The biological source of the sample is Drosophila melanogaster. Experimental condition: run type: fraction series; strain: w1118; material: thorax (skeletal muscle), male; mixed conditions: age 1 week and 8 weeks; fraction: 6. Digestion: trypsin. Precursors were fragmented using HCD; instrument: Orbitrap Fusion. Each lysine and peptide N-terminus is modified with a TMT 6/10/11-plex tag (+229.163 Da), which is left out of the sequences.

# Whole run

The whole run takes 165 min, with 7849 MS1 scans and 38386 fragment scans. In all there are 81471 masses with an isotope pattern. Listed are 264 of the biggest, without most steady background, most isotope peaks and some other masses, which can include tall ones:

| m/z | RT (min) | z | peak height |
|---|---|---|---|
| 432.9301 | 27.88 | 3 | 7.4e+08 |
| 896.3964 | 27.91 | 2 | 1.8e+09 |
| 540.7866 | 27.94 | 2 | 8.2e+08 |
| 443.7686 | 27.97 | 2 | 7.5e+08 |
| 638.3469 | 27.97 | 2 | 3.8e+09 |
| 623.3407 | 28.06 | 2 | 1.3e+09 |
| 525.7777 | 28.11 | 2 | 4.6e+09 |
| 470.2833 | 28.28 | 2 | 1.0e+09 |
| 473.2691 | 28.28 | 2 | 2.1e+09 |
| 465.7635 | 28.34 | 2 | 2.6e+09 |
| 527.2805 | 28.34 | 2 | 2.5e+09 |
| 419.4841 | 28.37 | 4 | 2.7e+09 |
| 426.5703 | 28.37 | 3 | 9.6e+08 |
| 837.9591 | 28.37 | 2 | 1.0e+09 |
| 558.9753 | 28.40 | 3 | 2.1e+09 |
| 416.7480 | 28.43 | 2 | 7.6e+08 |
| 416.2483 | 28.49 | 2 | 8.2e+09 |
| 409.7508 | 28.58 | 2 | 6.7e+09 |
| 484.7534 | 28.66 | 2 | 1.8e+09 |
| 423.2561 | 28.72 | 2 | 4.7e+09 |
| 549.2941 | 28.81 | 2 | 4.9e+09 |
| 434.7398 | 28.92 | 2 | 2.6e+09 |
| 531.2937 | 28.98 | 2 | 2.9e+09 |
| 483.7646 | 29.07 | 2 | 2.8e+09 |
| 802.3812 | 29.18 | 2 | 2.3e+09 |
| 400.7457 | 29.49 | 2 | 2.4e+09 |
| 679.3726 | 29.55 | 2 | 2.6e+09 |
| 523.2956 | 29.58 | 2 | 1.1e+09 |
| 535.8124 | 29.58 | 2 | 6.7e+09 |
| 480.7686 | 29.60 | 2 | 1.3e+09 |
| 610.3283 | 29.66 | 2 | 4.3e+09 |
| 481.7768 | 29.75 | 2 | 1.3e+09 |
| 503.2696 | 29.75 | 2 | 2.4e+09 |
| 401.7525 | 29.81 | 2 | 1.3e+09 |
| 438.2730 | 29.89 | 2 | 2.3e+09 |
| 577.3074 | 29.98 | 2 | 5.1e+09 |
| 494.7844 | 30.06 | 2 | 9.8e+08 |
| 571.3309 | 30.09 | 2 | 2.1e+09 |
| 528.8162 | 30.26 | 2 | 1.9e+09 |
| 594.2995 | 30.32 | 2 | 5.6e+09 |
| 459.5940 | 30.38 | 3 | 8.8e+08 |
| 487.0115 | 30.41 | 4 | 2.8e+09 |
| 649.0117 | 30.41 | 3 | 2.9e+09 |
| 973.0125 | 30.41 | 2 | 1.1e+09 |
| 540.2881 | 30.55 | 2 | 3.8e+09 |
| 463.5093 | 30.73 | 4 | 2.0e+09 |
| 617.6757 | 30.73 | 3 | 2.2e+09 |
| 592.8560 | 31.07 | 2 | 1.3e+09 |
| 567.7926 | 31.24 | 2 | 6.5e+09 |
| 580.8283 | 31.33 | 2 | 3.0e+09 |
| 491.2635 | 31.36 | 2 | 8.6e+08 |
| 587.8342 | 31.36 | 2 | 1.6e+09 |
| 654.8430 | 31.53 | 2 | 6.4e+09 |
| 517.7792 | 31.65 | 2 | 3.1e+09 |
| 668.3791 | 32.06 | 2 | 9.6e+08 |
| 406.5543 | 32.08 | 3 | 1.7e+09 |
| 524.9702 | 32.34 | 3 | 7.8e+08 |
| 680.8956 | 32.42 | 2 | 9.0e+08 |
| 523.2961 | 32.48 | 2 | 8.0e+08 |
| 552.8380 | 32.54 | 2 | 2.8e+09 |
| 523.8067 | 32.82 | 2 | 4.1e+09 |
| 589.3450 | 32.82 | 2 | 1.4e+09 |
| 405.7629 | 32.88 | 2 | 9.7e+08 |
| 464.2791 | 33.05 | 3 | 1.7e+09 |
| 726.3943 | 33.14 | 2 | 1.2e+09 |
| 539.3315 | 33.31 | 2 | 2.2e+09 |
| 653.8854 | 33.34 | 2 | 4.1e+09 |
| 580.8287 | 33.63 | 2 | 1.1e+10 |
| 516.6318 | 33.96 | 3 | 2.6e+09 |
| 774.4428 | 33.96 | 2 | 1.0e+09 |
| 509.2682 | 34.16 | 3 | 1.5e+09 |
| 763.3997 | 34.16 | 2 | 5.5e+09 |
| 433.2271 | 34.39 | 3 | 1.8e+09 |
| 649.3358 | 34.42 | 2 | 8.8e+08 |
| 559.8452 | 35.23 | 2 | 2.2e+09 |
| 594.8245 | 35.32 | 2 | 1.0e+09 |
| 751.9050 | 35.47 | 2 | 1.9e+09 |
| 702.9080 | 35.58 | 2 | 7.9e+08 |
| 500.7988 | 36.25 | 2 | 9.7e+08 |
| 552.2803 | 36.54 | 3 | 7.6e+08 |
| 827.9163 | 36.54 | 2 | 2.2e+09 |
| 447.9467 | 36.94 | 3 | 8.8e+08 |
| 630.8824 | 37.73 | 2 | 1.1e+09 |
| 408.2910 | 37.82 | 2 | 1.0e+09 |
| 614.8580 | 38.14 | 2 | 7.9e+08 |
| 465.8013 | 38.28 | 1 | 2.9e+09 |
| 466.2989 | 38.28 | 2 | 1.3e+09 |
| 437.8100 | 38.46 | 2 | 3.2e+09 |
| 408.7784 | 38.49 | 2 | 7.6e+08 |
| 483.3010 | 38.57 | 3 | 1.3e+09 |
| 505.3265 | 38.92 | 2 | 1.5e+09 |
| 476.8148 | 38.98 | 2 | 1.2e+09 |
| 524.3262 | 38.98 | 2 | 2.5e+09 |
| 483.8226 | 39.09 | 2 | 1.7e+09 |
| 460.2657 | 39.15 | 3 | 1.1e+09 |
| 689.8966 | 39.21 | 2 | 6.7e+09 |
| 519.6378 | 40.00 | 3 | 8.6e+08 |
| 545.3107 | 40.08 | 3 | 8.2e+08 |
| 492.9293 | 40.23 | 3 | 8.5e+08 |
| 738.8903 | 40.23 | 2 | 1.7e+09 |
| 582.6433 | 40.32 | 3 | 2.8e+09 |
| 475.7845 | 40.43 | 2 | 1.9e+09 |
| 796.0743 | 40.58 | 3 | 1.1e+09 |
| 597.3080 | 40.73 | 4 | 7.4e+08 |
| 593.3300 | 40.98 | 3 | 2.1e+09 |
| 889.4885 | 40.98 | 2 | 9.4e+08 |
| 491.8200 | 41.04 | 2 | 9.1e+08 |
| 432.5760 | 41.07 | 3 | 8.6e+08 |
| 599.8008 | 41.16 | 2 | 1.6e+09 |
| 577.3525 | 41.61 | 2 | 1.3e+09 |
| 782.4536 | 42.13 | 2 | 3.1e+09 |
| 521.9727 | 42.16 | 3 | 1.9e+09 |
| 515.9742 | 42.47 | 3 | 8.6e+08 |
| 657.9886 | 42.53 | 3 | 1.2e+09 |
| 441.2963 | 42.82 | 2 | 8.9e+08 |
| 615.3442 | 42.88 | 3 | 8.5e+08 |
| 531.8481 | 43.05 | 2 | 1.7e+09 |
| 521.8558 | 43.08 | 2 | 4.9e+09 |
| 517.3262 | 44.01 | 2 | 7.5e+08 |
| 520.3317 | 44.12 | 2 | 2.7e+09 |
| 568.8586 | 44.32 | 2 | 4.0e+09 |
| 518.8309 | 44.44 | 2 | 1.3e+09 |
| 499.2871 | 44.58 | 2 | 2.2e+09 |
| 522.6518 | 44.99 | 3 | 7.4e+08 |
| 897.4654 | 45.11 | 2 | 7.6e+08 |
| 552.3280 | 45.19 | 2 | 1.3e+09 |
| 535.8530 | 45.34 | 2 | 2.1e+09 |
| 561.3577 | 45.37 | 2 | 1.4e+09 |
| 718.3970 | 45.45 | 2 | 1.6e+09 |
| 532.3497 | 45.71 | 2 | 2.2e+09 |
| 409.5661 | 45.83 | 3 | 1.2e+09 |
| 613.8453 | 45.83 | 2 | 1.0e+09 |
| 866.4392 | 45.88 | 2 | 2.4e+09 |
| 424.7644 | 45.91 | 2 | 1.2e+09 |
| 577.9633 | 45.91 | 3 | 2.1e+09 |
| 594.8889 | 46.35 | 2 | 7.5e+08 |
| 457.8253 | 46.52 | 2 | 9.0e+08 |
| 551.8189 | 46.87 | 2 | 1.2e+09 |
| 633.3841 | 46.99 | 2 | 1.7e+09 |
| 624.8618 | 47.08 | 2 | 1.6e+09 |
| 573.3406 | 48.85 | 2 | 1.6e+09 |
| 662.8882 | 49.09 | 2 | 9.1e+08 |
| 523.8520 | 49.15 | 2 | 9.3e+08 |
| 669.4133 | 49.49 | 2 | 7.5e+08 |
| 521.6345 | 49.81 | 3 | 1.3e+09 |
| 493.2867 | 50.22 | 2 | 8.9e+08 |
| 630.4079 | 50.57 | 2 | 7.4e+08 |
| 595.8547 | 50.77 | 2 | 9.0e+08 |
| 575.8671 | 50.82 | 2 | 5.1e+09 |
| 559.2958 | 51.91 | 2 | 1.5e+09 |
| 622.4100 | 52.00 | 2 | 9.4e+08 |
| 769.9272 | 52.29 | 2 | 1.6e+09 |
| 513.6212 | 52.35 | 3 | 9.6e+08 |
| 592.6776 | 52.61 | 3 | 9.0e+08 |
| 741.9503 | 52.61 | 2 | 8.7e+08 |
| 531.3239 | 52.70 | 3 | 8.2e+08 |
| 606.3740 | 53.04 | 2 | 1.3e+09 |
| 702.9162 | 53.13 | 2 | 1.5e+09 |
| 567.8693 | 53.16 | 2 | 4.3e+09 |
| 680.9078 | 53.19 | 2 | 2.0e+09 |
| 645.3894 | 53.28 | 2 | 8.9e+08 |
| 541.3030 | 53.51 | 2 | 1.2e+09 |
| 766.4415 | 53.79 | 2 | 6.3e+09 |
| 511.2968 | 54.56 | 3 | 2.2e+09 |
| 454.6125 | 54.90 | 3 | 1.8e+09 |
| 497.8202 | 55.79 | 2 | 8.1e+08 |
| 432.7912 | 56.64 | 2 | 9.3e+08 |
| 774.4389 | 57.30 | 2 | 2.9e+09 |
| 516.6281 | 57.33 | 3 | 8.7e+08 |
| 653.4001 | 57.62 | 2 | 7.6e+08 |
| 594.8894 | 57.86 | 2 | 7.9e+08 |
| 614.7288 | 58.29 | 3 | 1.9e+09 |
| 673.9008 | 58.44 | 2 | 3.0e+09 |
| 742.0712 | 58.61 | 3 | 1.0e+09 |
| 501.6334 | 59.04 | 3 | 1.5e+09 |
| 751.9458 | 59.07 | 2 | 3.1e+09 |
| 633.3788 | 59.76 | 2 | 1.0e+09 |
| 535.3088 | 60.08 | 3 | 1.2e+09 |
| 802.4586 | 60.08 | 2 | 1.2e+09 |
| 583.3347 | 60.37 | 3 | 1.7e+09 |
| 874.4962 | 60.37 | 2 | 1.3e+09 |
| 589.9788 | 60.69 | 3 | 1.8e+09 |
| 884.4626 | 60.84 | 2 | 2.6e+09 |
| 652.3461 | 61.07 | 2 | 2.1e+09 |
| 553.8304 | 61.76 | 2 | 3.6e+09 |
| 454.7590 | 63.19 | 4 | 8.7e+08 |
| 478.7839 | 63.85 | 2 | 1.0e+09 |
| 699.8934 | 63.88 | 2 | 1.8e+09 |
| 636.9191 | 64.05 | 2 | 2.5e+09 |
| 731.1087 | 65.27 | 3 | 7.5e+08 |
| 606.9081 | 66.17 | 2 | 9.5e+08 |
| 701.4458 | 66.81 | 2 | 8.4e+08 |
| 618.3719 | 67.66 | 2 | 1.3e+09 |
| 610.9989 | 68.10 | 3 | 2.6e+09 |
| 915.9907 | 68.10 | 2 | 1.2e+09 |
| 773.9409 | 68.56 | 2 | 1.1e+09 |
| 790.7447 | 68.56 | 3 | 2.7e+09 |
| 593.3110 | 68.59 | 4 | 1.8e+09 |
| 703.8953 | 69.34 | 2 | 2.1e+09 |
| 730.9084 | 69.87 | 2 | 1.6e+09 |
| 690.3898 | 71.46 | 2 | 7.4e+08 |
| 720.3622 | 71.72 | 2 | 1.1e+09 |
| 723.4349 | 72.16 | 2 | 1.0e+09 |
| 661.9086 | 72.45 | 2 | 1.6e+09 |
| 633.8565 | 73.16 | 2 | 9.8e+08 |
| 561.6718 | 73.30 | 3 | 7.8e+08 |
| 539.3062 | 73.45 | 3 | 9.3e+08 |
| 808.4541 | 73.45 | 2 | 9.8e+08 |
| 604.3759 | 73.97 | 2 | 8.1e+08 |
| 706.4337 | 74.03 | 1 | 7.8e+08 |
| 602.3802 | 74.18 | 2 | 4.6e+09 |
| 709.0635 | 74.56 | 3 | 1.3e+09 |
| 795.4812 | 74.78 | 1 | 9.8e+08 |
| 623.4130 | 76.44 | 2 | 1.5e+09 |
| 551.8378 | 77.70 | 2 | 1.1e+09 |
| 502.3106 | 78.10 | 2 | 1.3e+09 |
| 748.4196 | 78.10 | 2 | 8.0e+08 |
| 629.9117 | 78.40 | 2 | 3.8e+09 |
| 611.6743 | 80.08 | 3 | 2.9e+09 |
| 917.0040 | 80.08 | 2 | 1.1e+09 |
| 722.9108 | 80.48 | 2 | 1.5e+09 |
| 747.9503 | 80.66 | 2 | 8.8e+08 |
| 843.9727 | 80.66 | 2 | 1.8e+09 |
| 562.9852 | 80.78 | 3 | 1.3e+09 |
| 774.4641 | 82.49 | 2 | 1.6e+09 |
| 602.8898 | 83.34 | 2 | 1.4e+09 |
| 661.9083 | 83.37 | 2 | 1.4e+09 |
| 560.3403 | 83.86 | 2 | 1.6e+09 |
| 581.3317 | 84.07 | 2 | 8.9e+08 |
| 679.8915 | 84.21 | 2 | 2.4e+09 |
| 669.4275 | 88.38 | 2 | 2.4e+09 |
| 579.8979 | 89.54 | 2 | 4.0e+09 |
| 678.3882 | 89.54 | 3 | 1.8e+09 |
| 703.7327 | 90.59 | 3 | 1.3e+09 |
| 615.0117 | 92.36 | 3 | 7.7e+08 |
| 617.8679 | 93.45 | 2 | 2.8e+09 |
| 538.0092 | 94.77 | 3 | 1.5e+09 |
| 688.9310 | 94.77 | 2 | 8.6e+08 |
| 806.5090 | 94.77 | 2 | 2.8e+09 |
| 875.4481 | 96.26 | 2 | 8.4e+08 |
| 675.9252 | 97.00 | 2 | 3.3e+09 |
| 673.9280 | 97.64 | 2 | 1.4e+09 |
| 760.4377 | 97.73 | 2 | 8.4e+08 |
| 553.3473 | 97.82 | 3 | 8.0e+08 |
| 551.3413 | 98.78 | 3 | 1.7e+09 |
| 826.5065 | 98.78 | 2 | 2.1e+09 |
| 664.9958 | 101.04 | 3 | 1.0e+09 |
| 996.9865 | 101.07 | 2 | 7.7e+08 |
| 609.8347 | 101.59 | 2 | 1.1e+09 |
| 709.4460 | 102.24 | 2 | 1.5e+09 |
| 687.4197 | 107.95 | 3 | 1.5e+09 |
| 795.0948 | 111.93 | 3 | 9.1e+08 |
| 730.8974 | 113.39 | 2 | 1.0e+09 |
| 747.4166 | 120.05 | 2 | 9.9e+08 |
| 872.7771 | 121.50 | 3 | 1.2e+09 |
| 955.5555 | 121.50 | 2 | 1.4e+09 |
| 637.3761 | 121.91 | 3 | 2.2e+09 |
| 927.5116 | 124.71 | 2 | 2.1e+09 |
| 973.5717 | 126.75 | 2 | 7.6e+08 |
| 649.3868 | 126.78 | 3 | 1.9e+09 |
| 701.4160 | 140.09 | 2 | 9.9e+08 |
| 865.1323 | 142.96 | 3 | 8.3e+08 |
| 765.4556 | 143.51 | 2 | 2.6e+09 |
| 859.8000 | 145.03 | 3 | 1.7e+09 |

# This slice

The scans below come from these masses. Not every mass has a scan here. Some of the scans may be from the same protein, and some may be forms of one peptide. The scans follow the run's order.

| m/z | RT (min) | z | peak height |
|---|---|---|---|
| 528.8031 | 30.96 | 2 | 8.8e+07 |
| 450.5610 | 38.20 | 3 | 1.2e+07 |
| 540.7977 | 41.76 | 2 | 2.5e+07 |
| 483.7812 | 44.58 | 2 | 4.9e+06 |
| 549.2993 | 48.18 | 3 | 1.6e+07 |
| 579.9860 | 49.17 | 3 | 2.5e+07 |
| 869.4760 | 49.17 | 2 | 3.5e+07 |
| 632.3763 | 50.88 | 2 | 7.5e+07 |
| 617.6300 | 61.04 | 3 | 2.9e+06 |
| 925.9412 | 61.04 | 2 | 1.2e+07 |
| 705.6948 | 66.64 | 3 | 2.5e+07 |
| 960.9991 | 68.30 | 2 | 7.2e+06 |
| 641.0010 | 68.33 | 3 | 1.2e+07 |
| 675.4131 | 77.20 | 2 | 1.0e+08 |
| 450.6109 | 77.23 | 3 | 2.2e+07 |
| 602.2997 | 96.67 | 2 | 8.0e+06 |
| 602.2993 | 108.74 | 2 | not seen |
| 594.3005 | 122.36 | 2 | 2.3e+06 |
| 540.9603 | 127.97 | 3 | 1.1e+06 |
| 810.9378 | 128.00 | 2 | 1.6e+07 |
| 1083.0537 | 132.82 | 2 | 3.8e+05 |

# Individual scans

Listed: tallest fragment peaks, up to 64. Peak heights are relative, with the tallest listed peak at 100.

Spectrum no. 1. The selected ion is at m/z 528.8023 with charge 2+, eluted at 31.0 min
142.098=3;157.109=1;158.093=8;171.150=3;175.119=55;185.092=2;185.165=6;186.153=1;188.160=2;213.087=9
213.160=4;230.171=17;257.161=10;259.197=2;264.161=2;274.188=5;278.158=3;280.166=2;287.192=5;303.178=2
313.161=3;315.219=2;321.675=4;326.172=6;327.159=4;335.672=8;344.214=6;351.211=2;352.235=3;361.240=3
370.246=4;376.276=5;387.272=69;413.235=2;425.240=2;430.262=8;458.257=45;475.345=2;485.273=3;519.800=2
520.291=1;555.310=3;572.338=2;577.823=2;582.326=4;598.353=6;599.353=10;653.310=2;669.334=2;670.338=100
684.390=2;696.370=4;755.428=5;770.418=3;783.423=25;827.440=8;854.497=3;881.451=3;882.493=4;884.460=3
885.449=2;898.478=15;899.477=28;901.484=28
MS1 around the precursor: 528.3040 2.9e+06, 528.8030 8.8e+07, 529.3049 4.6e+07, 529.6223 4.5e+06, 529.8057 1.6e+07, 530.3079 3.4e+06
Fragment matches: 157.109 = y1-H2O; 158.093 = y1-NH3; 175.119 = y1; 185.092 = int. PD-CO; 185.165 = int. LV-CO; 213.087 = int. PD; 213.160 = int. LV; 230.171 = cleaved tag; 257.161 = y2-NH3; 259.197 = a1; 274.188 = y2; 287.192 = b1; 326.172 = int. PDL; 344.214 = b2; 370.246 = y3-NH3; 387.272 = y3; 425.240 = int. PDLV; 430.262 = a3; 458.257 = b3; 485.273 = y4-NH3; 519.800 = p-H2O++; 520.291 = p-NH3++; 555.310 = b4; 582.326 = y5-NH3; 599.353 = y5; 653.310 = b5-NH3; 670.338 = b5; 696.370 = y6-NH3; 755.428 = a6; 770.418 = y7; 783.423 = b6; 854.497 = a7; 882.493 = b7
Assignment: GGNPDLVR 99%

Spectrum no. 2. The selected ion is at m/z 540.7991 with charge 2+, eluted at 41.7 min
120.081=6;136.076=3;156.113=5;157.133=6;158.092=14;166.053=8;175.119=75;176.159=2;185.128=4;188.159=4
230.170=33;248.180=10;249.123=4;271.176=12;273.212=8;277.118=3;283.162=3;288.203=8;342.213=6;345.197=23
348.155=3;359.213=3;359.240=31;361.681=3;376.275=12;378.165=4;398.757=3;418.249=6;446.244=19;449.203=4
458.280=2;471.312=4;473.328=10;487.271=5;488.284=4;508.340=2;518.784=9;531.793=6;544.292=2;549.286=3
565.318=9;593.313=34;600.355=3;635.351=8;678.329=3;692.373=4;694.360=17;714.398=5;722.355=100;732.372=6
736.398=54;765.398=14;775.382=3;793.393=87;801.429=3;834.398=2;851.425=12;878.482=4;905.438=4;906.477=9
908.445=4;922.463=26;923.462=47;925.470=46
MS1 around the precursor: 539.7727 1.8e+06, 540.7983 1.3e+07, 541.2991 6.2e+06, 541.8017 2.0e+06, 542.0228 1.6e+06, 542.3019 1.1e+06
Fragment matches: 120.081 = F immonium; 157.133 = int. AI-CO; 158.092 = y1-NH3; 175.119 = y1; 185.128 = int. AI; 230.170 = cleaved tag; 249.123 = int. TF; 271.176 = y2-NH3; 277.118 = int. FE; 288.203 = y2; 342.213 = y3-NH3; 345.197 = b1; 348.155 = int. FEA; 359.240 = y3; 378.165 = int. TFE; 418.249 = a2; 446.244 = b2; 449.203 = int. TFEA; 488.284 = y4; 531.793 = p-H2O++; 565.318 = a3; 593.313 = b3; 635.351 = y5; 694.360 = a4; 722.355 = b4; 736.398 = y6; 765.398 = a5; 775.382 = b5-H2O; 793.393 = b5; 878.482 = a6; 906.477 = b6
Assignment: DTFEAIR 99%

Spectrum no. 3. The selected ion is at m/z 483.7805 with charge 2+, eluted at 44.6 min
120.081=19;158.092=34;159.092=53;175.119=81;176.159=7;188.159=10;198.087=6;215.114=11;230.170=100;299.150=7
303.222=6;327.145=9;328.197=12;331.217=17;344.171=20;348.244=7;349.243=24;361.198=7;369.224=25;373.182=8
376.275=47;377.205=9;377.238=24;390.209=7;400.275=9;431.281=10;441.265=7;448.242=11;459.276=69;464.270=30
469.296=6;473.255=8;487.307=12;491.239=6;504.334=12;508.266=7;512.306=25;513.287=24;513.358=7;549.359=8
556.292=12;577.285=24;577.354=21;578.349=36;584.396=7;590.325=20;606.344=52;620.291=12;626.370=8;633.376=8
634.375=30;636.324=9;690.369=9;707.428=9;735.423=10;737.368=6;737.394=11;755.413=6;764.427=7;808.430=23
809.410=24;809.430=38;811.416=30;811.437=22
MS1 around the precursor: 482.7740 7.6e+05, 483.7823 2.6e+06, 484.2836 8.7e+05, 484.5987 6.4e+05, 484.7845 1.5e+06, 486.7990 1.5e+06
Fragment matches: 120.081 = F immonium; 158.092 = y1-NH3; 175.119 = y1; 215.114 = y2-NH3; 230.170 = cleaved tag; 349.243 = a1; 373.182 = y4-NH3; 377.238 = b1; 390.209 = y4; 464.270 = b2; 549.359 = a3; 577.354 = b3; 590.325 = y6; 634.375 = b4; 707.428 = a5; 735.423 = b5
Assignment: FSLGTGR 99%

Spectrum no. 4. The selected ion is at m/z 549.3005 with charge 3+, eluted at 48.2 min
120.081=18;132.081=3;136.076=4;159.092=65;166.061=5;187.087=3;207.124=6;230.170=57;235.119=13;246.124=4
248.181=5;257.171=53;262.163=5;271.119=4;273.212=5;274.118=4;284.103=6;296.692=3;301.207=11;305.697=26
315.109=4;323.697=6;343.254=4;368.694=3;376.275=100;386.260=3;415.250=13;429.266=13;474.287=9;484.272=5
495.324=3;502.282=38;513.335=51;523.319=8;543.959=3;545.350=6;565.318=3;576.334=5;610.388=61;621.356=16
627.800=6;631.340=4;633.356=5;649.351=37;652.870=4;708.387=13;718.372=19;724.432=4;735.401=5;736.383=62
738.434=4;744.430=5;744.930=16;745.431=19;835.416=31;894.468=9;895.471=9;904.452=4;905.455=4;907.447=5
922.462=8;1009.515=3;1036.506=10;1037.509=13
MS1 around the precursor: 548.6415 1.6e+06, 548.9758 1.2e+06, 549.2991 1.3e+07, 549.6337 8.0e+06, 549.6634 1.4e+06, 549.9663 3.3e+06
Fragment matches: 120.081 = F immonium; 159.092 = W immonium; 207.124 = int. PH-CO; 230.170 = cleaved tag; 235.119 = int. PH; 246.124 = int. SW-CO; 257.171 = y2++; 273.212 = a1; 274.118 = int. SW; 301.207 = b1; 305.697 = y3++; 376.275 = y1; 415.250 = b2; 474.287 = a3; 484.272 = b3-H2O; 495.324 = y2-H2O; 502.282 = b3; 513.335 = y2; 610.388 = y3; 621.356 = a4; 631.340 = b4-H2O; 649.351 = b4; 708.387 = a5; 718.372 = b5-H2O; 724.432 = y4; 736.383 = b5; 894.468 = a6; 895.471 = a6 M+1; 904.452 = b6-H2O; 905.455 = b6-H2O M+1; 922.462 = b6; 1036.506 = b7
Assignment: ANSFSWNPHK 99%

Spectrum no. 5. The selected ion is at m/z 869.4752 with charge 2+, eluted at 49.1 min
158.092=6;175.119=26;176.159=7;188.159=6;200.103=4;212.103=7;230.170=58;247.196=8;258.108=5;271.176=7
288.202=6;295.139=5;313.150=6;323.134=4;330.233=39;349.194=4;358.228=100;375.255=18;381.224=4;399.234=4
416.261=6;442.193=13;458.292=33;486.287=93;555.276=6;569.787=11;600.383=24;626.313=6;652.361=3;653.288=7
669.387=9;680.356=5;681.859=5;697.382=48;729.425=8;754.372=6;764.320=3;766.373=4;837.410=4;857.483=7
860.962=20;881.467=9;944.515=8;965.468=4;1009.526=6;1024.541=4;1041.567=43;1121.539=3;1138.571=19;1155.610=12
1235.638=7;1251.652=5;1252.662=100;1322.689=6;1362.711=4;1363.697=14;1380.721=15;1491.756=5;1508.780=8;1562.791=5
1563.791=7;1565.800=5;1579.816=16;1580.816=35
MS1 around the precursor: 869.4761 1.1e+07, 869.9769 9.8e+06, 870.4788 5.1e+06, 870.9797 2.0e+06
Fragment matches: 158.092 = y1-NH3; 175.119 = y1; 200.103 = int. AQ; 212.103 = int. PN; 230.170 = cleaved tag; 258.108 = int. QE; 271.176 = y2-NH3; 288.202 = y2; 295.139 = int. PSQ-H2O; 313.150 = int. PSQ; 330.233 = a1; 358.228 = b1; 399.234 = y3-NH3; 416.261 = y3; 442.193 = int. PSQE; 458.292 = a2; 486.287 = b2; 555.276 = int. PSQEL; 600.383 = y5; 626.313 = int. PSQELA; 653.288 = int. PNPSQE; 669.387 = a4; 680.356 = b4-NH3; 681.859 = y12-H2O++; 697.382 = b4; 729.425 = y6; 857.483 = y7; 860.962 = p-NH3++; 881.467 = b6; 944.515 = y8; 1009.526 = b7; 1024.541 = y9-NH3; 1041.567 = y9; 1121.539 = b8-NH3; 1138.571 = b8; 1155.610 = y10; 1235.638 = y11-NH3; 1251.652 = b9; 1252.662 = y11; 1322.689 = b10; 1362.711 = y12-H2O; 1363.697 = y12-NH3; 1380.721 = y12
Assignment: QQPNPSQELAQIR 99%

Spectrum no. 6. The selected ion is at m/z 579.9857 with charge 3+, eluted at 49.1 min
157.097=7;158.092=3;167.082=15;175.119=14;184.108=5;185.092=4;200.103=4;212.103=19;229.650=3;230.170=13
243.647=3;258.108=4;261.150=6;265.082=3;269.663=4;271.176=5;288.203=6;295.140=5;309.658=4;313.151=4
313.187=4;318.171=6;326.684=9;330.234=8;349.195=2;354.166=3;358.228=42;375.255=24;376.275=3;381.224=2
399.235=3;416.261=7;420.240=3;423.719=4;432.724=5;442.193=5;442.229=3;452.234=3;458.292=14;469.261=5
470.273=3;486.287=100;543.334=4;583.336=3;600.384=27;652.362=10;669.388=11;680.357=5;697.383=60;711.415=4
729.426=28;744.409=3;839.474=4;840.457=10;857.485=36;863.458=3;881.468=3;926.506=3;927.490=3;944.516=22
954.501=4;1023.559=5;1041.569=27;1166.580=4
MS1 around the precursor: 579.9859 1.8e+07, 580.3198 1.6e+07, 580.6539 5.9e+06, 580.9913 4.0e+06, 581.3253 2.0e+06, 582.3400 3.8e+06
Same neutral mass as scan 5, in a different charge state and at about the same time. Shared peaks include scan 5's y1, y2, y3, y5, y6, y7, y8 and y9.
Fragment matches: 157.097 = int. PS-CO; 158.092 = y1-NH3; 167.082 = int. PS-H2O; 175.119 = y1; 184.108 = int. PN-CO; 185.092 = int. PS; 200.103 = int. AQ; 212.103 = int. PN; 230.170 = cleaved tag; 258.108 = int. QE; 271.176 = y2-NH3; 288.203 = y2; 295.140 = int. PSQ-H2O; 313.151 = int. PSQ; 313.187 = int. LAQ; 330.234 = a1; 358.228 = b1; 399.235 = y3-NH3; 416.261 = y3; 420.240 = y7-H2O++; 442.193 = int. PSQE; 442.229 = int. QELA; 458.292 = a2; 469.261 = b2-NH3; 470.273 = y4-NH3; 486.287 = b2; 583.336 = b3; 600.384 = y5; 669.388 = a4; 680.357 = b4-NH3; 697.383 = b4; 711.415 = y6-H2O; 729.426 = y6; 839.474 = y7-H2O; 840.457 = y7-NH3; 857.485 = y7; 863.458 = b6-H2O; 881.468 = b6; 926.506 = y8-H2O; 927.490 = y8-NH3; 944.516 = y8; 1023.559 = y9-H2O; 1041.569 = y9
Assignment: QQPNPSQELAQIR 99%

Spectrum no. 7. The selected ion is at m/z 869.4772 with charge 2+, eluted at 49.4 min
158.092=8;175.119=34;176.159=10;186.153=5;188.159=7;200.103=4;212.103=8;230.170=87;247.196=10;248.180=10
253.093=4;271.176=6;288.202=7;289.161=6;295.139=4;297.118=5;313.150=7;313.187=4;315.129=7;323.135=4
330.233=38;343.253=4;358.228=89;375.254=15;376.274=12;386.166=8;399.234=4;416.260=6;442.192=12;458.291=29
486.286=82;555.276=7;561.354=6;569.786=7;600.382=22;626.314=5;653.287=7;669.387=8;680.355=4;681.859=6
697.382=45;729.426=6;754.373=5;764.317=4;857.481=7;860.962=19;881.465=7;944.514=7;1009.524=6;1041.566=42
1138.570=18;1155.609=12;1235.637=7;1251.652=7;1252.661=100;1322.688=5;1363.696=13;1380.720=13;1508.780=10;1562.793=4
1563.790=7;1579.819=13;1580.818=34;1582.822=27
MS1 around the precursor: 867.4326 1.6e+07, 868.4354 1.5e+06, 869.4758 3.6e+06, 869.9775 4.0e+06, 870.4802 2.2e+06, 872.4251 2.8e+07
The same precursor as scan 5 and at about the same time. Recurring here: scan 5's y5, y6, y7, y8, y9, y10, y11 and y12.
Fragment matches: 158.092 = y1-NH3; 175.119 = y1; 200.103 = int. AQ; 212.103 = int. PN; 230.170 = cleaved tag; 271.176 = y2-NH3; 288.202 = y2; 295.139 = int. PSQ-H2O; 313.150 = int. PSQ; 313.187 = int. LAQ; 330.233 = a1; 358.228 = b1; 399.234 = y3-NH3; 416.260 = y3; 442.192 = int. PSQE; 458.291 = a2; 486.286 = b2; 555.276 = int. PSQEL; 600.382 = y5; 626.314 = int. PSQELA; 653.287 = int. PNPSQE; 669.387 = a4; 680.355 = b4-NH3; 681.859 = y12-H2O++; 697.382 = b4; 729.426 = y6; 857.481 = y7; 860.962 = p-NH3++; 881.465 = b6; 944.514 = y8; 1009.524 = b7; 1041.566 = y9; 1138.570 = b8; 1155.609 = y10; 1235.637 = y11-NH3; 1251.652 = b9; 1252.661 = y11; 1322.688 = b10; 1363.696 = y12-NH3; 1380.720 = y12
Assignment: QQPNPSQELAQIR 99%

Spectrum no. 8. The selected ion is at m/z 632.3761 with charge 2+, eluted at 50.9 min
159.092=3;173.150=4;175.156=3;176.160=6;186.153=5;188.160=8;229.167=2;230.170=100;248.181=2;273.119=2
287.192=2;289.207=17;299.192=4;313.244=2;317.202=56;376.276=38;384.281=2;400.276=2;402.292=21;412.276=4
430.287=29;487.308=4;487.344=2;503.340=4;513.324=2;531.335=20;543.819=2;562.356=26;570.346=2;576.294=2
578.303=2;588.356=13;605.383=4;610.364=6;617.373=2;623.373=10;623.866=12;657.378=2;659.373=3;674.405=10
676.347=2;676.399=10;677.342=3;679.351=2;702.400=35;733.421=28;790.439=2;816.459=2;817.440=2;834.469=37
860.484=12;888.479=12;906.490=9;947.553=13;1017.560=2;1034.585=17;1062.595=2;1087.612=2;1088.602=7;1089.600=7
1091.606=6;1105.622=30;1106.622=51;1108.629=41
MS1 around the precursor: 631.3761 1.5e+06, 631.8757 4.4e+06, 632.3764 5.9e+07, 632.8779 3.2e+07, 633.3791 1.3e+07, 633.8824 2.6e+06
Fragment matches: 159.092 = W immonium; 230.170 = cleaved tag; 273.119 = int. TGN; 289.207 = a1; 317.202 = b1; 376.276 = y1; 402.292 = a2; 412.276 = b2-H2O; 430.287 = b2; 503.340 = a3; 513.324 = b3-H2O; 531.335 = b3; 562.356 = y2; 570.346 = b4-H2O; 588.356 = b4; 623.373 = p-H2O++; 623.866 = p-NH3++; 659.373 = y3-NH3; 674.405 = a5; 676.399 = y3; 702.400 = b5; 733.421 = y4; 816.459 = y5-H2O; 817.440 = y5-NH3; 834.469 = y5; 860.484 = a6; 888.479 = b6; 947.553 = y6
Assignment: SITGNWK 99%

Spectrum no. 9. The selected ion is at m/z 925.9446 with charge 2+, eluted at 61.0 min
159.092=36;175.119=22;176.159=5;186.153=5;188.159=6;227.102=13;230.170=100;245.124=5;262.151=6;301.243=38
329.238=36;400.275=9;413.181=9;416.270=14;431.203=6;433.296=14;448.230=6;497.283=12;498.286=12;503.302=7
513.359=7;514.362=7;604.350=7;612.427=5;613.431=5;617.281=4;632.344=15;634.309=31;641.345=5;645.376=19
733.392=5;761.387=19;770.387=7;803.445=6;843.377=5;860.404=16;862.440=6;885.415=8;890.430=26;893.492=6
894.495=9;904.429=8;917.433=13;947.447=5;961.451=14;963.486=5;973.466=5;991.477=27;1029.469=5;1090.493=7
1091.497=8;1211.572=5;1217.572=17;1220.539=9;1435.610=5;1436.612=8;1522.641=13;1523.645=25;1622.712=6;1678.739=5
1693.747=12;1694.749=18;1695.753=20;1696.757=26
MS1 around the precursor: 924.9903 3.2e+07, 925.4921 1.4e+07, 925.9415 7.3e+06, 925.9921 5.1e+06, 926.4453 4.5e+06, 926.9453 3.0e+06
Fragment matches: 159.092 = W immonium; 175.119 = y1; 227.102 = int. PE; 230.170 = cleaved tag; 245.124 = y2-NH3; 262.151 = y2; 301.243 = a1; 329.238 = b1; 413.181 = int. PEW; 416.270 = b2; 431.203 = y3-NH3; 448.230 = y3; 503.302 = b3; 604.350 = a4; 617.281 = y4-NH3; 632.344 = b4; 634.309 = y4; 733.392 = a5; 761.387 = b5; 843.377 = y6-NH3; 860.404 = y6; 862.440 = a6; 890.430 = b6; 917.433 = p-NH3++; 961.451 = y7; 963.486 = a7; 973.466 = b7-H2O; 991.477 = b7; 1090.493 = y8; 1091.497 = y8 M+1; 1217.572 = b9; 1435.610 = y11; 1522.641 = y12
Assignment: VSSEEETPEWWSR 99%

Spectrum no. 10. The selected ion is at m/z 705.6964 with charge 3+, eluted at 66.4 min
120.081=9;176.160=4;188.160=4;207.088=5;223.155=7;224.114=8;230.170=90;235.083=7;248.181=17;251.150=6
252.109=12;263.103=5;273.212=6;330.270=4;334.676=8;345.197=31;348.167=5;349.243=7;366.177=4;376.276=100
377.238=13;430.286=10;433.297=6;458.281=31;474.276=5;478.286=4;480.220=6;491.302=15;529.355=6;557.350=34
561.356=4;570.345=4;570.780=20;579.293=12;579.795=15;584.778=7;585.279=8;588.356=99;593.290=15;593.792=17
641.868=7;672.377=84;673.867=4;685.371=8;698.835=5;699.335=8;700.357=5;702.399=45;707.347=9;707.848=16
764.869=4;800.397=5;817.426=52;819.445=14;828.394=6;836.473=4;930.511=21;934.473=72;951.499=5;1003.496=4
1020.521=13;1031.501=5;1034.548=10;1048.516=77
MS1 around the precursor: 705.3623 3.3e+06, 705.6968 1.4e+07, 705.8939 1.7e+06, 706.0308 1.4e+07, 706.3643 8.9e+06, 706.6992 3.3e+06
Fragment matches: 120.081 = F immonium; 223.155 = int. HL-CO; 224.114 = int. NH-CO; 230.170 = cleaved tag; 251.150 = int. HL; 252.109 = int. NH; 263.103 = int. DF; 345.197 = b1; 366.177 = int. HLD; 376.276 = y1; 430.286 = a2; 458.281 = b2; 474.276 = y2-NH3; 480.220 = int. DNHL; 491.302 = y2; 529.355 = a3; 557.350 = b3; 570.345 = y3-H2O; 584.778 = b8-NH3++; 585.279 = b8-NH3++ M+1; 588.356 = y3; 593.290 = b8++; 593.792 = b8++ M+1; 672.377 = b4; 685.371 = y4-NH3; 698.835 = b10-NH3++; 699.335 = b10-NH3++ M+1; 702.399 = y4; 707.347 = b10++; 800.397 = y5-NH3; 817.426 = y5; 819.445 = b5; 930.511 = y6; 934.473 = b6; 1020.521 = a7; 1048.516 = b7
Assignment: DLVDFDNHLDNPDK 99%

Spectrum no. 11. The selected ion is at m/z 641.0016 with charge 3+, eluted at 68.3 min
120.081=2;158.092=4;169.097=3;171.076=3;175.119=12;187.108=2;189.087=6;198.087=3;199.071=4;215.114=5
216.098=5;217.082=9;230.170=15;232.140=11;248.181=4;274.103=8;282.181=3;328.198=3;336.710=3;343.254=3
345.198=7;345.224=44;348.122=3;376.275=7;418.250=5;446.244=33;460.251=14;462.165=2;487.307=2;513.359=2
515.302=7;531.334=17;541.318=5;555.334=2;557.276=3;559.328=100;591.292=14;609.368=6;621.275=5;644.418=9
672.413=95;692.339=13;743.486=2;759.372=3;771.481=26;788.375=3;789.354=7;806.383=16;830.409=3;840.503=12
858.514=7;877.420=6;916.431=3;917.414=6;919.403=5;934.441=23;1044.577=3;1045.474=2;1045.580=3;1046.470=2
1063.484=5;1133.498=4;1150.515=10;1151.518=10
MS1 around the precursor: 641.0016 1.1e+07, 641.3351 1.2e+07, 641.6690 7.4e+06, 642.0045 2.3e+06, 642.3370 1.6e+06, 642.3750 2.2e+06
Fragment matches: 158.092 = y1-NH3; 169.097 = int. VS-H2O; 175.119 = y1; 187.108 = int. VS; 189.087 = int. SE-CO; 198.087 = int. NT-H2O; 199.071 = int. SE-H2O; 215.114 = y2-NH3; 216.098 = int. NT; 217.082 = int. SE; 230.170 = cleaved tag; 232.140 = y2; 274.103 = int. SEG; 328.198 = y3-NH3; 345.198 = b1; 345.224 = y3; 348.122 = int. TMD; 418.250 = a2; 446.244 = b2; 460.251 = y4; 462.165 = int. NTMD; 531.334 = a3; 541.318 = b3-H2O; 559.328 = b3; 591.292 = y5; 644.418 = a4; 672.413 = b4; 692.339 = y6; 743.486 = a5; 771.481 = b5; 788.375 = y7-H2O; 789.354 = y7-NH3; 806.383 = y7; 840.503 = b6-H2O; 858.514 = b6; 877.420 = y8; 916.431 = y9-H2O; 917.414 = y9-NH3; 934.441 = y9; 1044.577 = b8; 1045.474 = y10-H2O; 1045.580 = b8 M+1; 1046.470 = y10-H2O M+1; 1063.484 = y10; 1133.498 = y11-NH3; 1150.515 = y11; 1151.518 = y11 M+1
Assignment: DTIIVSEGANTMDIGR 99%

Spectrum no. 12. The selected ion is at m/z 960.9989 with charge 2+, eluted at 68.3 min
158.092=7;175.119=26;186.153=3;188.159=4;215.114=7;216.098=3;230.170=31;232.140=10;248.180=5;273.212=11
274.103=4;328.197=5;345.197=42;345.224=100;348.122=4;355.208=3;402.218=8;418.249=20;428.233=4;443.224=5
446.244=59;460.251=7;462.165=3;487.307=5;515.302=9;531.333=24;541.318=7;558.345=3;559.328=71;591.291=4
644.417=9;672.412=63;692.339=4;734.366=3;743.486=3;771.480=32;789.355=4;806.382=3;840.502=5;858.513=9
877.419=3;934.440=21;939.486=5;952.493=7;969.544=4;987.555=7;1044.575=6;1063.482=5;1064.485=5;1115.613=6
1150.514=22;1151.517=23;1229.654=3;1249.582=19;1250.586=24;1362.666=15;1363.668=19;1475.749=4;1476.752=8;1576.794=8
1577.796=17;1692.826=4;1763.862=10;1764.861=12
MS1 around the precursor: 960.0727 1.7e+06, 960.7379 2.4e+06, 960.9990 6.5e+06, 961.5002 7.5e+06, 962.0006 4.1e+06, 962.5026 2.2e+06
The same neutral mass as scan 11, at another charge and at about the same time. The peaks in common include scan 11's y4, y5, y6, y7, y8, y9, y10 and y11.
Fragment matches: 158.092 = y1-NH3; 175.119 = y1; 215.114 = y2-NH3; 216.098 = int. NT; 230.170 = cleaved tag; 232.140 = y2; 274.103 = int. SEG; 328.197 = y3-NH3; 345.197 = b1; 345.224 = y3; 348.122 = int. TMD; 418.249 = a2; 428.233 = b2-H2O; 443.224 = y4-NH3; 446.244 = b2; 460.251 = y4; 462.165 = int. NTMD; 531.333 = a3; 541.318 = b3-H2O; 559.328 = b3; 591.291 = y5; 644.417 = a4; 672.412 = b4; 692.339 = y6; 743.486 = a5; 771.480 = b5; 789.355 = y7-NH3; 806.382 = y7; 840.502 = b6-H2O; 858.513 = b6; 877.419 = y8; 934.440 = y9; 952.493 = p-NH3++; 969.544 = b7-H2O; 987.555 = b7; 1044.575 = b8; 1063.482 = y10; 1064.485 = y10 M+1; 1115.613 = b9; 1150.514 = y11; 1151.517 = y11 M+1; 1229.654 = b10; 1249.582 = y12; 1250.586 = y12 M+1; 1362.666 = y13; 1363.668 = y13 M+1; 1475.749 = y14
Assignment: DTIIVSEGANTMDIGR 99%

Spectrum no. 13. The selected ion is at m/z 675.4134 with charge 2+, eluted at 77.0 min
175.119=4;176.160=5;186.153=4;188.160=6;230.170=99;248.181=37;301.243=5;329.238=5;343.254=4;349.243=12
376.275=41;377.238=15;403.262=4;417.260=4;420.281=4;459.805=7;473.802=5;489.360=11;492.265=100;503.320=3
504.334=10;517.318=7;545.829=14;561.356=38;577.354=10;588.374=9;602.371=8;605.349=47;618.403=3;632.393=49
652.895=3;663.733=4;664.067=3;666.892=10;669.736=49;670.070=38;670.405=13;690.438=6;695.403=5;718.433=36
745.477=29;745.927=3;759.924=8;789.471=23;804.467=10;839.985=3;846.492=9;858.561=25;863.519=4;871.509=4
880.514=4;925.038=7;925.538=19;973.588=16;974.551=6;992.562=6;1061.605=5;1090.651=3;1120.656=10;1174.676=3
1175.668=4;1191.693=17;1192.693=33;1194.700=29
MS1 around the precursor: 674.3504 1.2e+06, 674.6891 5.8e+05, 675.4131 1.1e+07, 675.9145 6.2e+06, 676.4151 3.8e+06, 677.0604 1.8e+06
Fragment matches: 230.170 = cleaved tag; 349.243 = a1; 376.275 = y1; 377.238 = b1; 492.265 = b2; 504.334 = y2; 561.356 = y3; 577.354 = a3; 605.349 = b3; 632.393 = y4; 690.438 = a4; 718.433 = b4; 745.477 = y5; 789.471 = b5; 846.492 = b6; 858.561 = y6; 973.588 = y7; 974.551 = b7
Assignment: FDIIAGQK 99%

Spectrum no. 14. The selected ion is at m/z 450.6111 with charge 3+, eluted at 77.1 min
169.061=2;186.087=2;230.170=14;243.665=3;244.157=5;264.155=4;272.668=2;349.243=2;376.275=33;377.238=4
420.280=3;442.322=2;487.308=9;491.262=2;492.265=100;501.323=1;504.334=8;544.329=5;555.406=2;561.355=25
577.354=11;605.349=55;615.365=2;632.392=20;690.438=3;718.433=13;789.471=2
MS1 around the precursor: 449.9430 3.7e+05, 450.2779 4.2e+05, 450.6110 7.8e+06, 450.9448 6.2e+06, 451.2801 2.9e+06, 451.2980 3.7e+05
The same neutral mass as scan 13, at another charge and at about the same time. The peaks in common include that scan's b2, b3, b4, b5, y1, y2, y3 and y4.
Fragment matches: 186.087 = int. GQ; 230.170 = cleaved tag; 244.157 = y2-NH3++; 272.668 = y3-NH3++; 349.243 = a1; 376.275 = y1; 377.238 = b1; 487.308 = y2-NH3; 492.265 = b2; 504.334 = y2; 544.329 = y3-NH3; 561.355 = y3; 577.354 = a3; 605.349 = b3; 615.365 = y4-NH3; 632.392 = y4; 690.438 = a4; 718.433 = b4; 789.471 = b5
Assignment: FDIIAGQK 99%

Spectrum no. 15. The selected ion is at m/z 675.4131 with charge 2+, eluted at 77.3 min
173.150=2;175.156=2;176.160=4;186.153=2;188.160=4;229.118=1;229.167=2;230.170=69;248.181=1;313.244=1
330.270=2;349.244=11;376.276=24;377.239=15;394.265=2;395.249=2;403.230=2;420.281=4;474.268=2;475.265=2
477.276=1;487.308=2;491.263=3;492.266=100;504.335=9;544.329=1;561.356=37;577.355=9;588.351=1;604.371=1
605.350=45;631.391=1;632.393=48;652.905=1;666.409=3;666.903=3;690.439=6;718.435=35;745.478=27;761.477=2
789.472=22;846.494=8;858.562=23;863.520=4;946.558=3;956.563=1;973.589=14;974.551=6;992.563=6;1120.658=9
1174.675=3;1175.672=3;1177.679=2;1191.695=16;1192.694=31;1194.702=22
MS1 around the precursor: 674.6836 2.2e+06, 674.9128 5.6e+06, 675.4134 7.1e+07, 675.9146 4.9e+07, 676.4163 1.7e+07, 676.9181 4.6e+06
The same neutral mass as scan 14, at another charge and at about the same time. Recurring here: that scan's b2, b3, b4, b5, y1, y2, y3 and y4.
Fragment matches: 229.118 = int. DI; 230.170 = cleaved tag; 349.244 = a1; 376.276 = y1; 377.239 = b1; 487.308 = y2-NH3; 492.266 = b2; 504.335 = y2; 544.329 = y3-NH3; 561.356 = y3; 577.355 = a3; 605.350 = b3; 632.393 = y4; 666.409 = p-H2O++; 666.903 = p-NH3++; 690.439 = a4; 718.435 = b4; 745.478 = y5; 761.477 = a5; 789.472 = b5; 846.494 = b6; 858.562 = y6; 946.558 = a7; 956.563 = y7-NH3; 973.589 = y7; 974.551 = b7
Assignment: FDIIAGQK 99%

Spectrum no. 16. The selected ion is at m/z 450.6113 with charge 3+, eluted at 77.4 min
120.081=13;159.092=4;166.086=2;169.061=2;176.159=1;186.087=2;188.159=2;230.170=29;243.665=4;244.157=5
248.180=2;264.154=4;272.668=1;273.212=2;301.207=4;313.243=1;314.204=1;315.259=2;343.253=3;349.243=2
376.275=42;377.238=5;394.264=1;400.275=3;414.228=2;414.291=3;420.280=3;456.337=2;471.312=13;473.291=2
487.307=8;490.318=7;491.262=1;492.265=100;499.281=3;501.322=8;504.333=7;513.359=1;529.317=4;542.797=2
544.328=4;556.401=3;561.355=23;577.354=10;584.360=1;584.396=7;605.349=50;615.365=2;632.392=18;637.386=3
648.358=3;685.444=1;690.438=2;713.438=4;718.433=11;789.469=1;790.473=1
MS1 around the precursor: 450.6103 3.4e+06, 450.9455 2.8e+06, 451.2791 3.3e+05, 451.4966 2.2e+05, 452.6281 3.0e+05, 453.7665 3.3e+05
Same neutral mass as scan 13, in a different charge state and at about the same time. Recurring here: that scan's b2, b3, b4, b5, y1, y2, y3 and y4.
Fragment matches: 120.081 = F immonium; 186.087 = int. GQ; 230.170 = cleaved tag; 244.157 = y2-NH3++; 272.668 = y3-NH3++; 349.243 = a1; 376.275 = y1; 377.238 = b1; 492.265 = b2; 504.333 = y2; 544.328 = y3-NH3; 561.355 = y3; 577.354 = a3; 605.349 = b3; 615.365 = y4-NH3; 632.392 = y4; 690.438 = a4; 718.433 = b4; 789.469 = b5
Assignment: FDIIAGQK 99%

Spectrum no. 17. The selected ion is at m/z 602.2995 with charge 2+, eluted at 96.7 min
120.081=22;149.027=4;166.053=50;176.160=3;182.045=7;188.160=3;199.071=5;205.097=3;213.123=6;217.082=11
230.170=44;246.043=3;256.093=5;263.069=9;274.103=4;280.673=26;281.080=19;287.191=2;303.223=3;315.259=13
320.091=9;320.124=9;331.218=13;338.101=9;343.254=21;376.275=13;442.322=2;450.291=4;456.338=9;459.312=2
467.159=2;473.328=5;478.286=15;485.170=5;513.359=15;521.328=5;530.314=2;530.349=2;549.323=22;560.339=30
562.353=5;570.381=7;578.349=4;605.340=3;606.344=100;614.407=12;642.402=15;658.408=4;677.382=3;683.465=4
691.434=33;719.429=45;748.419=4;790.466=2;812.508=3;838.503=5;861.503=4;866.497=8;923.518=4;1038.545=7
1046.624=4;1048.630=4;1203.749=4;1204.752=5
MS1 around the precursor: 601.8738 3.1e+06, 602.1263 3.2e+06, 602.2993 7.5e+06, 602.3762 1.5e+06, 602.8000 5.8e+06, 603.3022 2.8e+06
Fragment matches: 120.081 = F immonium; 166.053 = y1; 205.097 = int. FG; 217.082 = y2-CH4SO; 230.170 = cleaved tag; 263.069 = y2-H2O; 274.103 = y3-CH4SO; 281.080 = y2; 303.223 = a1; 320.091 = y3-H2O; 320.124 = int. FGD; 331.218 = b1; 338.101 = y3; 450.291 = a2; 467.159 = y4-H2O; 478.286 = b2; 485.170 = y4; 521.328 = a3; 549.323 = b3; 578.349 = a4; 606.344 = b4; 691.434 = a5; 719.429 = b5; 838.503 = a6; 866.497 = b6; 923.518 = b7; 1038.545 = b8
Assignment: TFAGIFGDM[Oxidation] 99%

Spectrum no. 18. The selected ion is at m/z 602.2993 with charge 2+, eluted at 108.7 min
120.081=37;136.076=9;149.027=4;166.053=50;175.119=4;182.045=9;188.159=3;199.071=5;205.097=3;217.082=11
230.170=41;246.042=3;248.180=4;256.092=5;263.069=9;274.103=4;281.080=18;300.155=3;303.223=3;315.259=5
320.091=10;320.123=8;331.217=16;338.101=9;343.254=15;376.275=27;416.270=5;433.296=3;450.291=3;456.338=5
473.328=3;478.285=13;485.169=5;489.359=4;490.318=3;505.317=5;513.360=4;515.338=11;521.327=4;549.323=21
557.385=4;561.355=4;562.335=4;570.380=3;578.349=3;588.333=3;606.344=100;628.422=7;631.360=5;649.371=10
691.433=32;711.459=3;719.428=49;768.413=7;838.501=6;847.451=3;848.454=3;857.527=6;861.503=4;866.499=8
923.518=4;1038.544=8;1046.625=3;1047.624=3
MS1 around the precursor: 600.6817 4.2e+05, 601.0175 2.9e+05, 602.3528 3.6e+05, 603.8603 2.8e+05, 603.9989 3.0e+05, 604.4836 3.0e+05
Same precursor as scan 17, but 12 min later. Shared peaks include that scan's b5, b6, b7, b8, y1, y2, y3 and y4.
Fragment matches: 120.081 = F immonium; 166.053 = y1; 205.097 = int. FG; 217.082 = y2-CH4SO; 230.170 = cleaved tag; 263.069 = y2-H2O; 274.103 = y3-CH4SO; 281.080 = y2; 303.223 = a1; 320.091 = y3-H2O; 320.123 = int. FGD; 331.217 = b1; 338.101 = y3; 450.291 = a2; 478.285 = b2; 485.169 = y4; 521.327 = a3; 549.323 = b3; 578.349 = a4; 588.333 = b4-H2O; 606.344 = b4; 691.433 = a5; 719.428 = b5; 838.501 = a6; 866.499 = b6; 923.518 = b7; 1038.544 = b8
Assignment: TFAGIFGDM[Oxidation] 99%

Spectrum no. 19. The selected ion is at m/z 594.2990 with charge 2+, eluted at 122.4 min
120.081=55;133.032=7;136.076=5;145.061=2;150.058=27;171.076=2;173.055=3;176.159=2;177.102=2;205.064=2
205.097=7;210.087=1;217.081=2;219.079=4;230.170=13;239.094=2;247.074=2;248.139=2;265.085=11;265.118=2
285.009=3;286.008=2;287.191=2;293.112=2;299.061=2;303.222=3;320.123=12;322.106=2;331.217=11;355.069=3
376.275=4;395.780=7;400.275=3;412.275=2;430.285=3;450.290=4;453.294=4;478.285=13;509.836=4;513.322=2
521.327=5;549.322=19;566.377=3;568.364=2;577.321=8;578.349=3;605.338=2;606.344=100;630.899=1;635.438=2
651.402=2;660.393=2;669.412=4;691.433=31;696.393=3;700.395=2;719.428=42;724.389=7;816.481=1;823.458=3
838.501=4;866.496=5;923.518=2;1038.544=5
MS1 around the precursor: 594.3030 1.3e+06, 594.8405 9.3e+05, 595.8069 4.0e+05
Against scan 18, the neutral mass is about 16.00 Da lighter. Shared peaks include that scan's b1, b2, b3, b4, b5, b6, b7 and b8. Shifted by that mass: that scan's y1 to 150.058, y2 to 265.085, y3 to 322.106.
Fragment matches: 120.081 = F immonium; 145.061 = int. GD-CO; 150.058 = y1; 173.055 = int. GD; 177.102 = int. FG-CO; 205.097 = int. FG; 230.170 = cleaved tag; 247.074 = y2-H2O; 265.085 = y2; 303.222 = a1; 320.123 = int. FGD; 322.106 = y3; 331.217 = b1; 450.290 = a2; 478.285 = b2; 521.327 = a3; 549.322 = b3; 578.349 = a4; 606.344 = b4; 691.433 = a5; 719.428 = b5; 838.501 = a6; 866.496 = b6; 923.518 = b7; 1038.544 = b8
Assignment: TFAGIFGDM 90%

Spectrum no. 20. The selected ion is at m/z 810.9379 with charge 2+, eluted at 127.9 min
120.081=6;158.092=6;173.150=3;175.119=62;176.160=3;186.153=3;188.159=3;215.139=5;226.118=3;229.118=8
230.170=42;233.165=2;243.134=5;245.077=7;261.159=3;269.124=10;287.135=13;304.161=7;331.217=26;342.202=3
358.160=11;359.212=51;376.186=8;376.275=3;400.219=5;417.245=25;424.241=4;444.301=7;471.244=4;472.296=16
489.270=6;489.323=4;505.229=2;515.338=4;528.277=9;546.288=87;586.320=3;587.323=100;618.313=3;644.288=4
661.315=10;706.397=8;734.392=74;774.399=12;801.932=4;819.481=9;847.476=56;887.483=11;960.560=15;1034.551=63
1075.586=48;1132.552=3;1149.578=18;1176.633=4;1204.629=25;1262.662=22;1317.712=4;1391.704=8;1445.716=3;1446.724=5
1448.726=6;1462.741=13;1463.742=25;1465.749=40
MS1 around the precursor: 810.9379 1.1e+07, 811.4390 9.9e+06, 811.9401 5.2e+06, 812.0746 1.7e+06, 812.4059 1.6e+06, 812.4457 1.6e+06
Fragment matches: 120.081 = F immonium; 158.092 = y1-NH3; 175.119 = y1; 215.139 = int. EI-CO; 229.118 = int. LD; 230.170 = cleaved tag; 233.165 = int. FI-CO; 243.134 = int. EI; 245.077 = int. DE; 261.159 = int. FI; 287.135 = y2-NH3; 304.161 = y2; 331.217 = a1; 342.202 = int. ILD; 358.160 = int. LDE; 359.212 = b1; 376.186 = int. LDF; 400.219 = y3-NH3; 417.245 = y3; 444.301 = a2; 471.244 = int. ILDE; 472.296 = b2; 489.270 = int. LDFI; 528.277 = y4-H2O; 546.288 = y4; 587.323 = b3; 644.288 = y5-NH3; 661.315 = y5; 706.397 = a4; 734.392 = b4; 774.399 = y6; 801.932 = p-H2O++; 819.481 = a5; 847.476 = b5; 887.483 = y7; 960.560 = b6; 1034.551 = y8; 1075.586 = b7; 1132.552 = y9-NH3; 1149.578 = y9; 1176.633 = a8; 1204.629 = b8; 1262.662 = y10; 1317.712 = b9
Assignment: ELDFILDEIER 99%

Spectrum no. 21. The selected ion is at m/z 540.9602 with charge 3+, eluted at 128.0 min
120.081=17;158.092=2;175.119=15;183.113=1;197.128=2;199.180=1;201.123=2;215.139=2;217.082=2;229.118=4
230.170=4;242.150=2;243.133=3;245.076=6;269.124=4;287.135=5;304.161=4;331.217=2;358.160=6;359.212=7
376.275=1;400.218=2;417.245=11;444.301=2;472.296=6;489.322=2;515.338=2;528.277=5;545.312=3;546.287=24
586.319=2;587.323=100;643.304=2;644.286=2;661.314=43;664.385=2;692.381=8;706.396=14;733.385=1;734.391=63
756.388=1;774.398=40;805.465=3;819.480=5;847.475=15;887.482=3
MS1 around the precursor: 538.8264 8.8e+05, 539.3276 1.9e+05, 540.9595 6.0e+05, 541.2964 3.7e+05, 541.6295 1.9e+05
Same neutral mass as scan 20, in a different charge state and at about the same time. The peaks in common include scan 20's b5, y1, y2, y3, y4, y5, y6 and y7.
Fragment matches: 120.081 = F immonium; 158.092 = y1-NH3; 175.119 = y1; 201.123 = int. LD-CO; 215.139 = int. EI-CO; 217.082 = int. DE-CO; 229.118 = int. LD; 230.170 = cleaved tag; 243.133 = int. EI; 245.076 = int. DE; 287.135 = y2-NH3; 304.161 = y2; 331.217 = a1; 358.160 = int. LDE; 359.212 = b1; 400.218 = y3-NH3; 417.245 = y3; 444.301 = a2; 472.296 = b2; 528.277 = y4-H2O; 546.287 = y4; 587.323 = b3; 643.304 = y5-H2O; 644.286 = y5-NH3; 661.314 = y5; 706.396 = a4; 734.391 = b4; 756.388 = y6-H2O; 774.398 = y6; 819.480 = a5; 847.475 = b5; 887.482 = y7
Assignment: ELDFILDEIER 99%

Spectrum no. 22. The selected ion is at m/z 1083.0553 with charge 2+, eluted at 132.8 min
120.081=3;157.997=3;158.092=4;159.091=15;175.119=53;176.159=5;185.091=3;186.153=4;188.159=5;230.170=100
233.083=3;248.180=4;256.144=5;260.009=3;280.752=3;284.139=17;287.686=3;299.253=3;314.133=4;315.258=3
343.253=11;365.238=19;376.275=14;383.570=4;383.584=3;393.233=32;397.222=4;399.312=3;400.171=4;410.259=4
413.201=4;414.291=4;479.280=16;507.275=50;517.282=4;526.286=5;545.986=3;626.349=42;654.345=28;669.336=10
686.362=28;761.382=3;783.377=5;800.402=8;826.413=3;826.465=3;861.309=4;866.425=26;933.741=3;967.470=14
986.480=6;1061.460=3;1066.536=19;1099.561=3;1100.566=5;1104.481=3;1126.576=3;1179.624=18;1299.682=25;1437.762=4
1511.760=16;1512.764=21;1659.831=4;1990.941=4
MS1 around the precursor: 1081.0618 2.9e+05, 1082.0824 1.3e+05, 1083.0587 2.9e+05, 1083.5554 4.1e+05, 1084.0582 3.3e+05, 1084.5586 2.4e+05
Fragment matches: 120.081 = F immonium; 158.092 = y1-NH3; 159.091 = W immonium; 175.119 = y1; 230.170 = cleaved tag; 256.144 = int. PW-CO; 284.139 = int. PW; 314.133 = int. PDT; 365.238 = a1; 393.233 = b1; 397.222 = int. PWI; 413.201 = int. PDTV; 479.280 = a2; 507.275 = b2; 526.286 = int. PDTVI; 626.349 = a3; 654.345 = b3; 669.336 = y5-NH3; 686.362 = y5; 783.377 = y6-NH3; 800.402 = y6; 866.425 = b5; 967.470 = b6; 986.480 = y7; 1066.536 = b7; 1099.561 = y8; 1179.624 = b8; 1299.682 = y10; 1511.760 = y12; 1512.764 = y12 M+1
Assignment: YNFPDTVIWNPWIDR 99%

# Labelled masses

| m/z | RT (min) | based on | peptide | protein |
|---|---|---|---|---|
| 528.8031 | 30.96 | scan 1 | GGNPDLVR | SerRS |
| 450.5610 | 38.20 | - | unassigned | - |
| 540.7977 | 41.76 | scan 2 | DTFEAIR | Hacl |
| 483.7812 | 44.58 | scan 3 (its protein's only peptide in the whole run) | FSLGTGR | btsz (rests on one peptide) |
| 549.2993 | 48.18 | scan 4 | ANSFSWNPHK | LP10922p (Q9VPH6) |
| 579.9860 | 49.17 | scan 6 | QQPNPSQELAQIR | Phosphatidylserine decarboxylase proenzyme, mitochondrial (C6TPB6) |
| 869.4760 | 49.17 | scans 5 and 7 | QQPNPSQELAQIR | Phosphatidylserine decarboxylase proenzyme, mitochondrial (C6TPB6) |
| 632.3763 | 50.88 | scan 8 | SITGNWK | Syn |
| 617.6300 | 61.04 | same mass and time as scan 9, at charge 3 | VSSEEETPEWWSR | LP10922p (Q9VPH6) |
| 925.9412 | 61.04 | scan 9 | VSSEEETPEWWSR | LP10922p (Q9VPH6) |
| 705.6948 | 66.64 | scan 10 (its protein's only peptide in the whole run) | DLVDFDNHLDNPDK | EMC8-9 (rests on one peptide) |
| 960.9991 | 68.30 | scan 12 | DTIIVSEGANTMDIGR | Hacl |
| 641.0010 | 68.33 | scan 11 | DTIIVSEGANTMDIGR | Hacl |
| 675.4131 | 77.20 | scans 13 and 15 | FDIIAGQK | Phosphatidylserine decarboxylase proenzyme, mitochondrial (C6TPB6) |
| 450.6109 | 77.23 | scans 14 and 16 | FDIIAGQK | Phosphatidylserine decarboxylase proenzyme, mitochondrial (C6TPB6) |
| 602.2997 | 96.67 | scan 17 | TFAGIFGDM[Oxidation] | Syn |
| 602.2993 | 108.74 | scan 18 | TFAGIFGDM[Oxidation] | Syn |
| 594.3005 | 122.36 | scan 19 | TFAGIFGDM | Syn |
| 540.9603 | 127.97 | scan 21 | ELDFILDEIER | LP10922p (Q9VPH6) |
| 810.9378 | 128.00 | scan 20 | ELDFILDEIER | LP10922p (Q9VPH6) |
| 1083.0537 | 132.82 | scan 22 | YNFPDTVIWNPWIDR | glucose-6-phosphate 1-epimerase (X2JAD3) |

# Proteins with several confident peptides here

- Scans 2, 11 and 12: 2 peptides of 2-hydroxyacyl-CoA lyase (Hacl, Q7K3B7). These scans cover residues 381-396 and 482-488 of its 568 residues.
- Scans 4, 9, 20 and 21: 3 peptides of LP10922p (Dmel\CG5618, Q9VPH6). These scans cover residues 304-313, 433-445 and 493-503 of its 510 residues.
- Scans 5, 6, 7, 13, 14, 15 and 16: 2 peptides of Phosphatidylserine decarboxylase proenzyme, mitochondrial (CG5991-RB, C6TPB6). These scans cover residues 77-89 and 426-433 of its 447 residues.
- Scans 8, 17, 18 and 19: 2 peptides of Synapsin (Syn, Q24546). These scans cover residues 352-358 and 573-581 of its 1025 residues.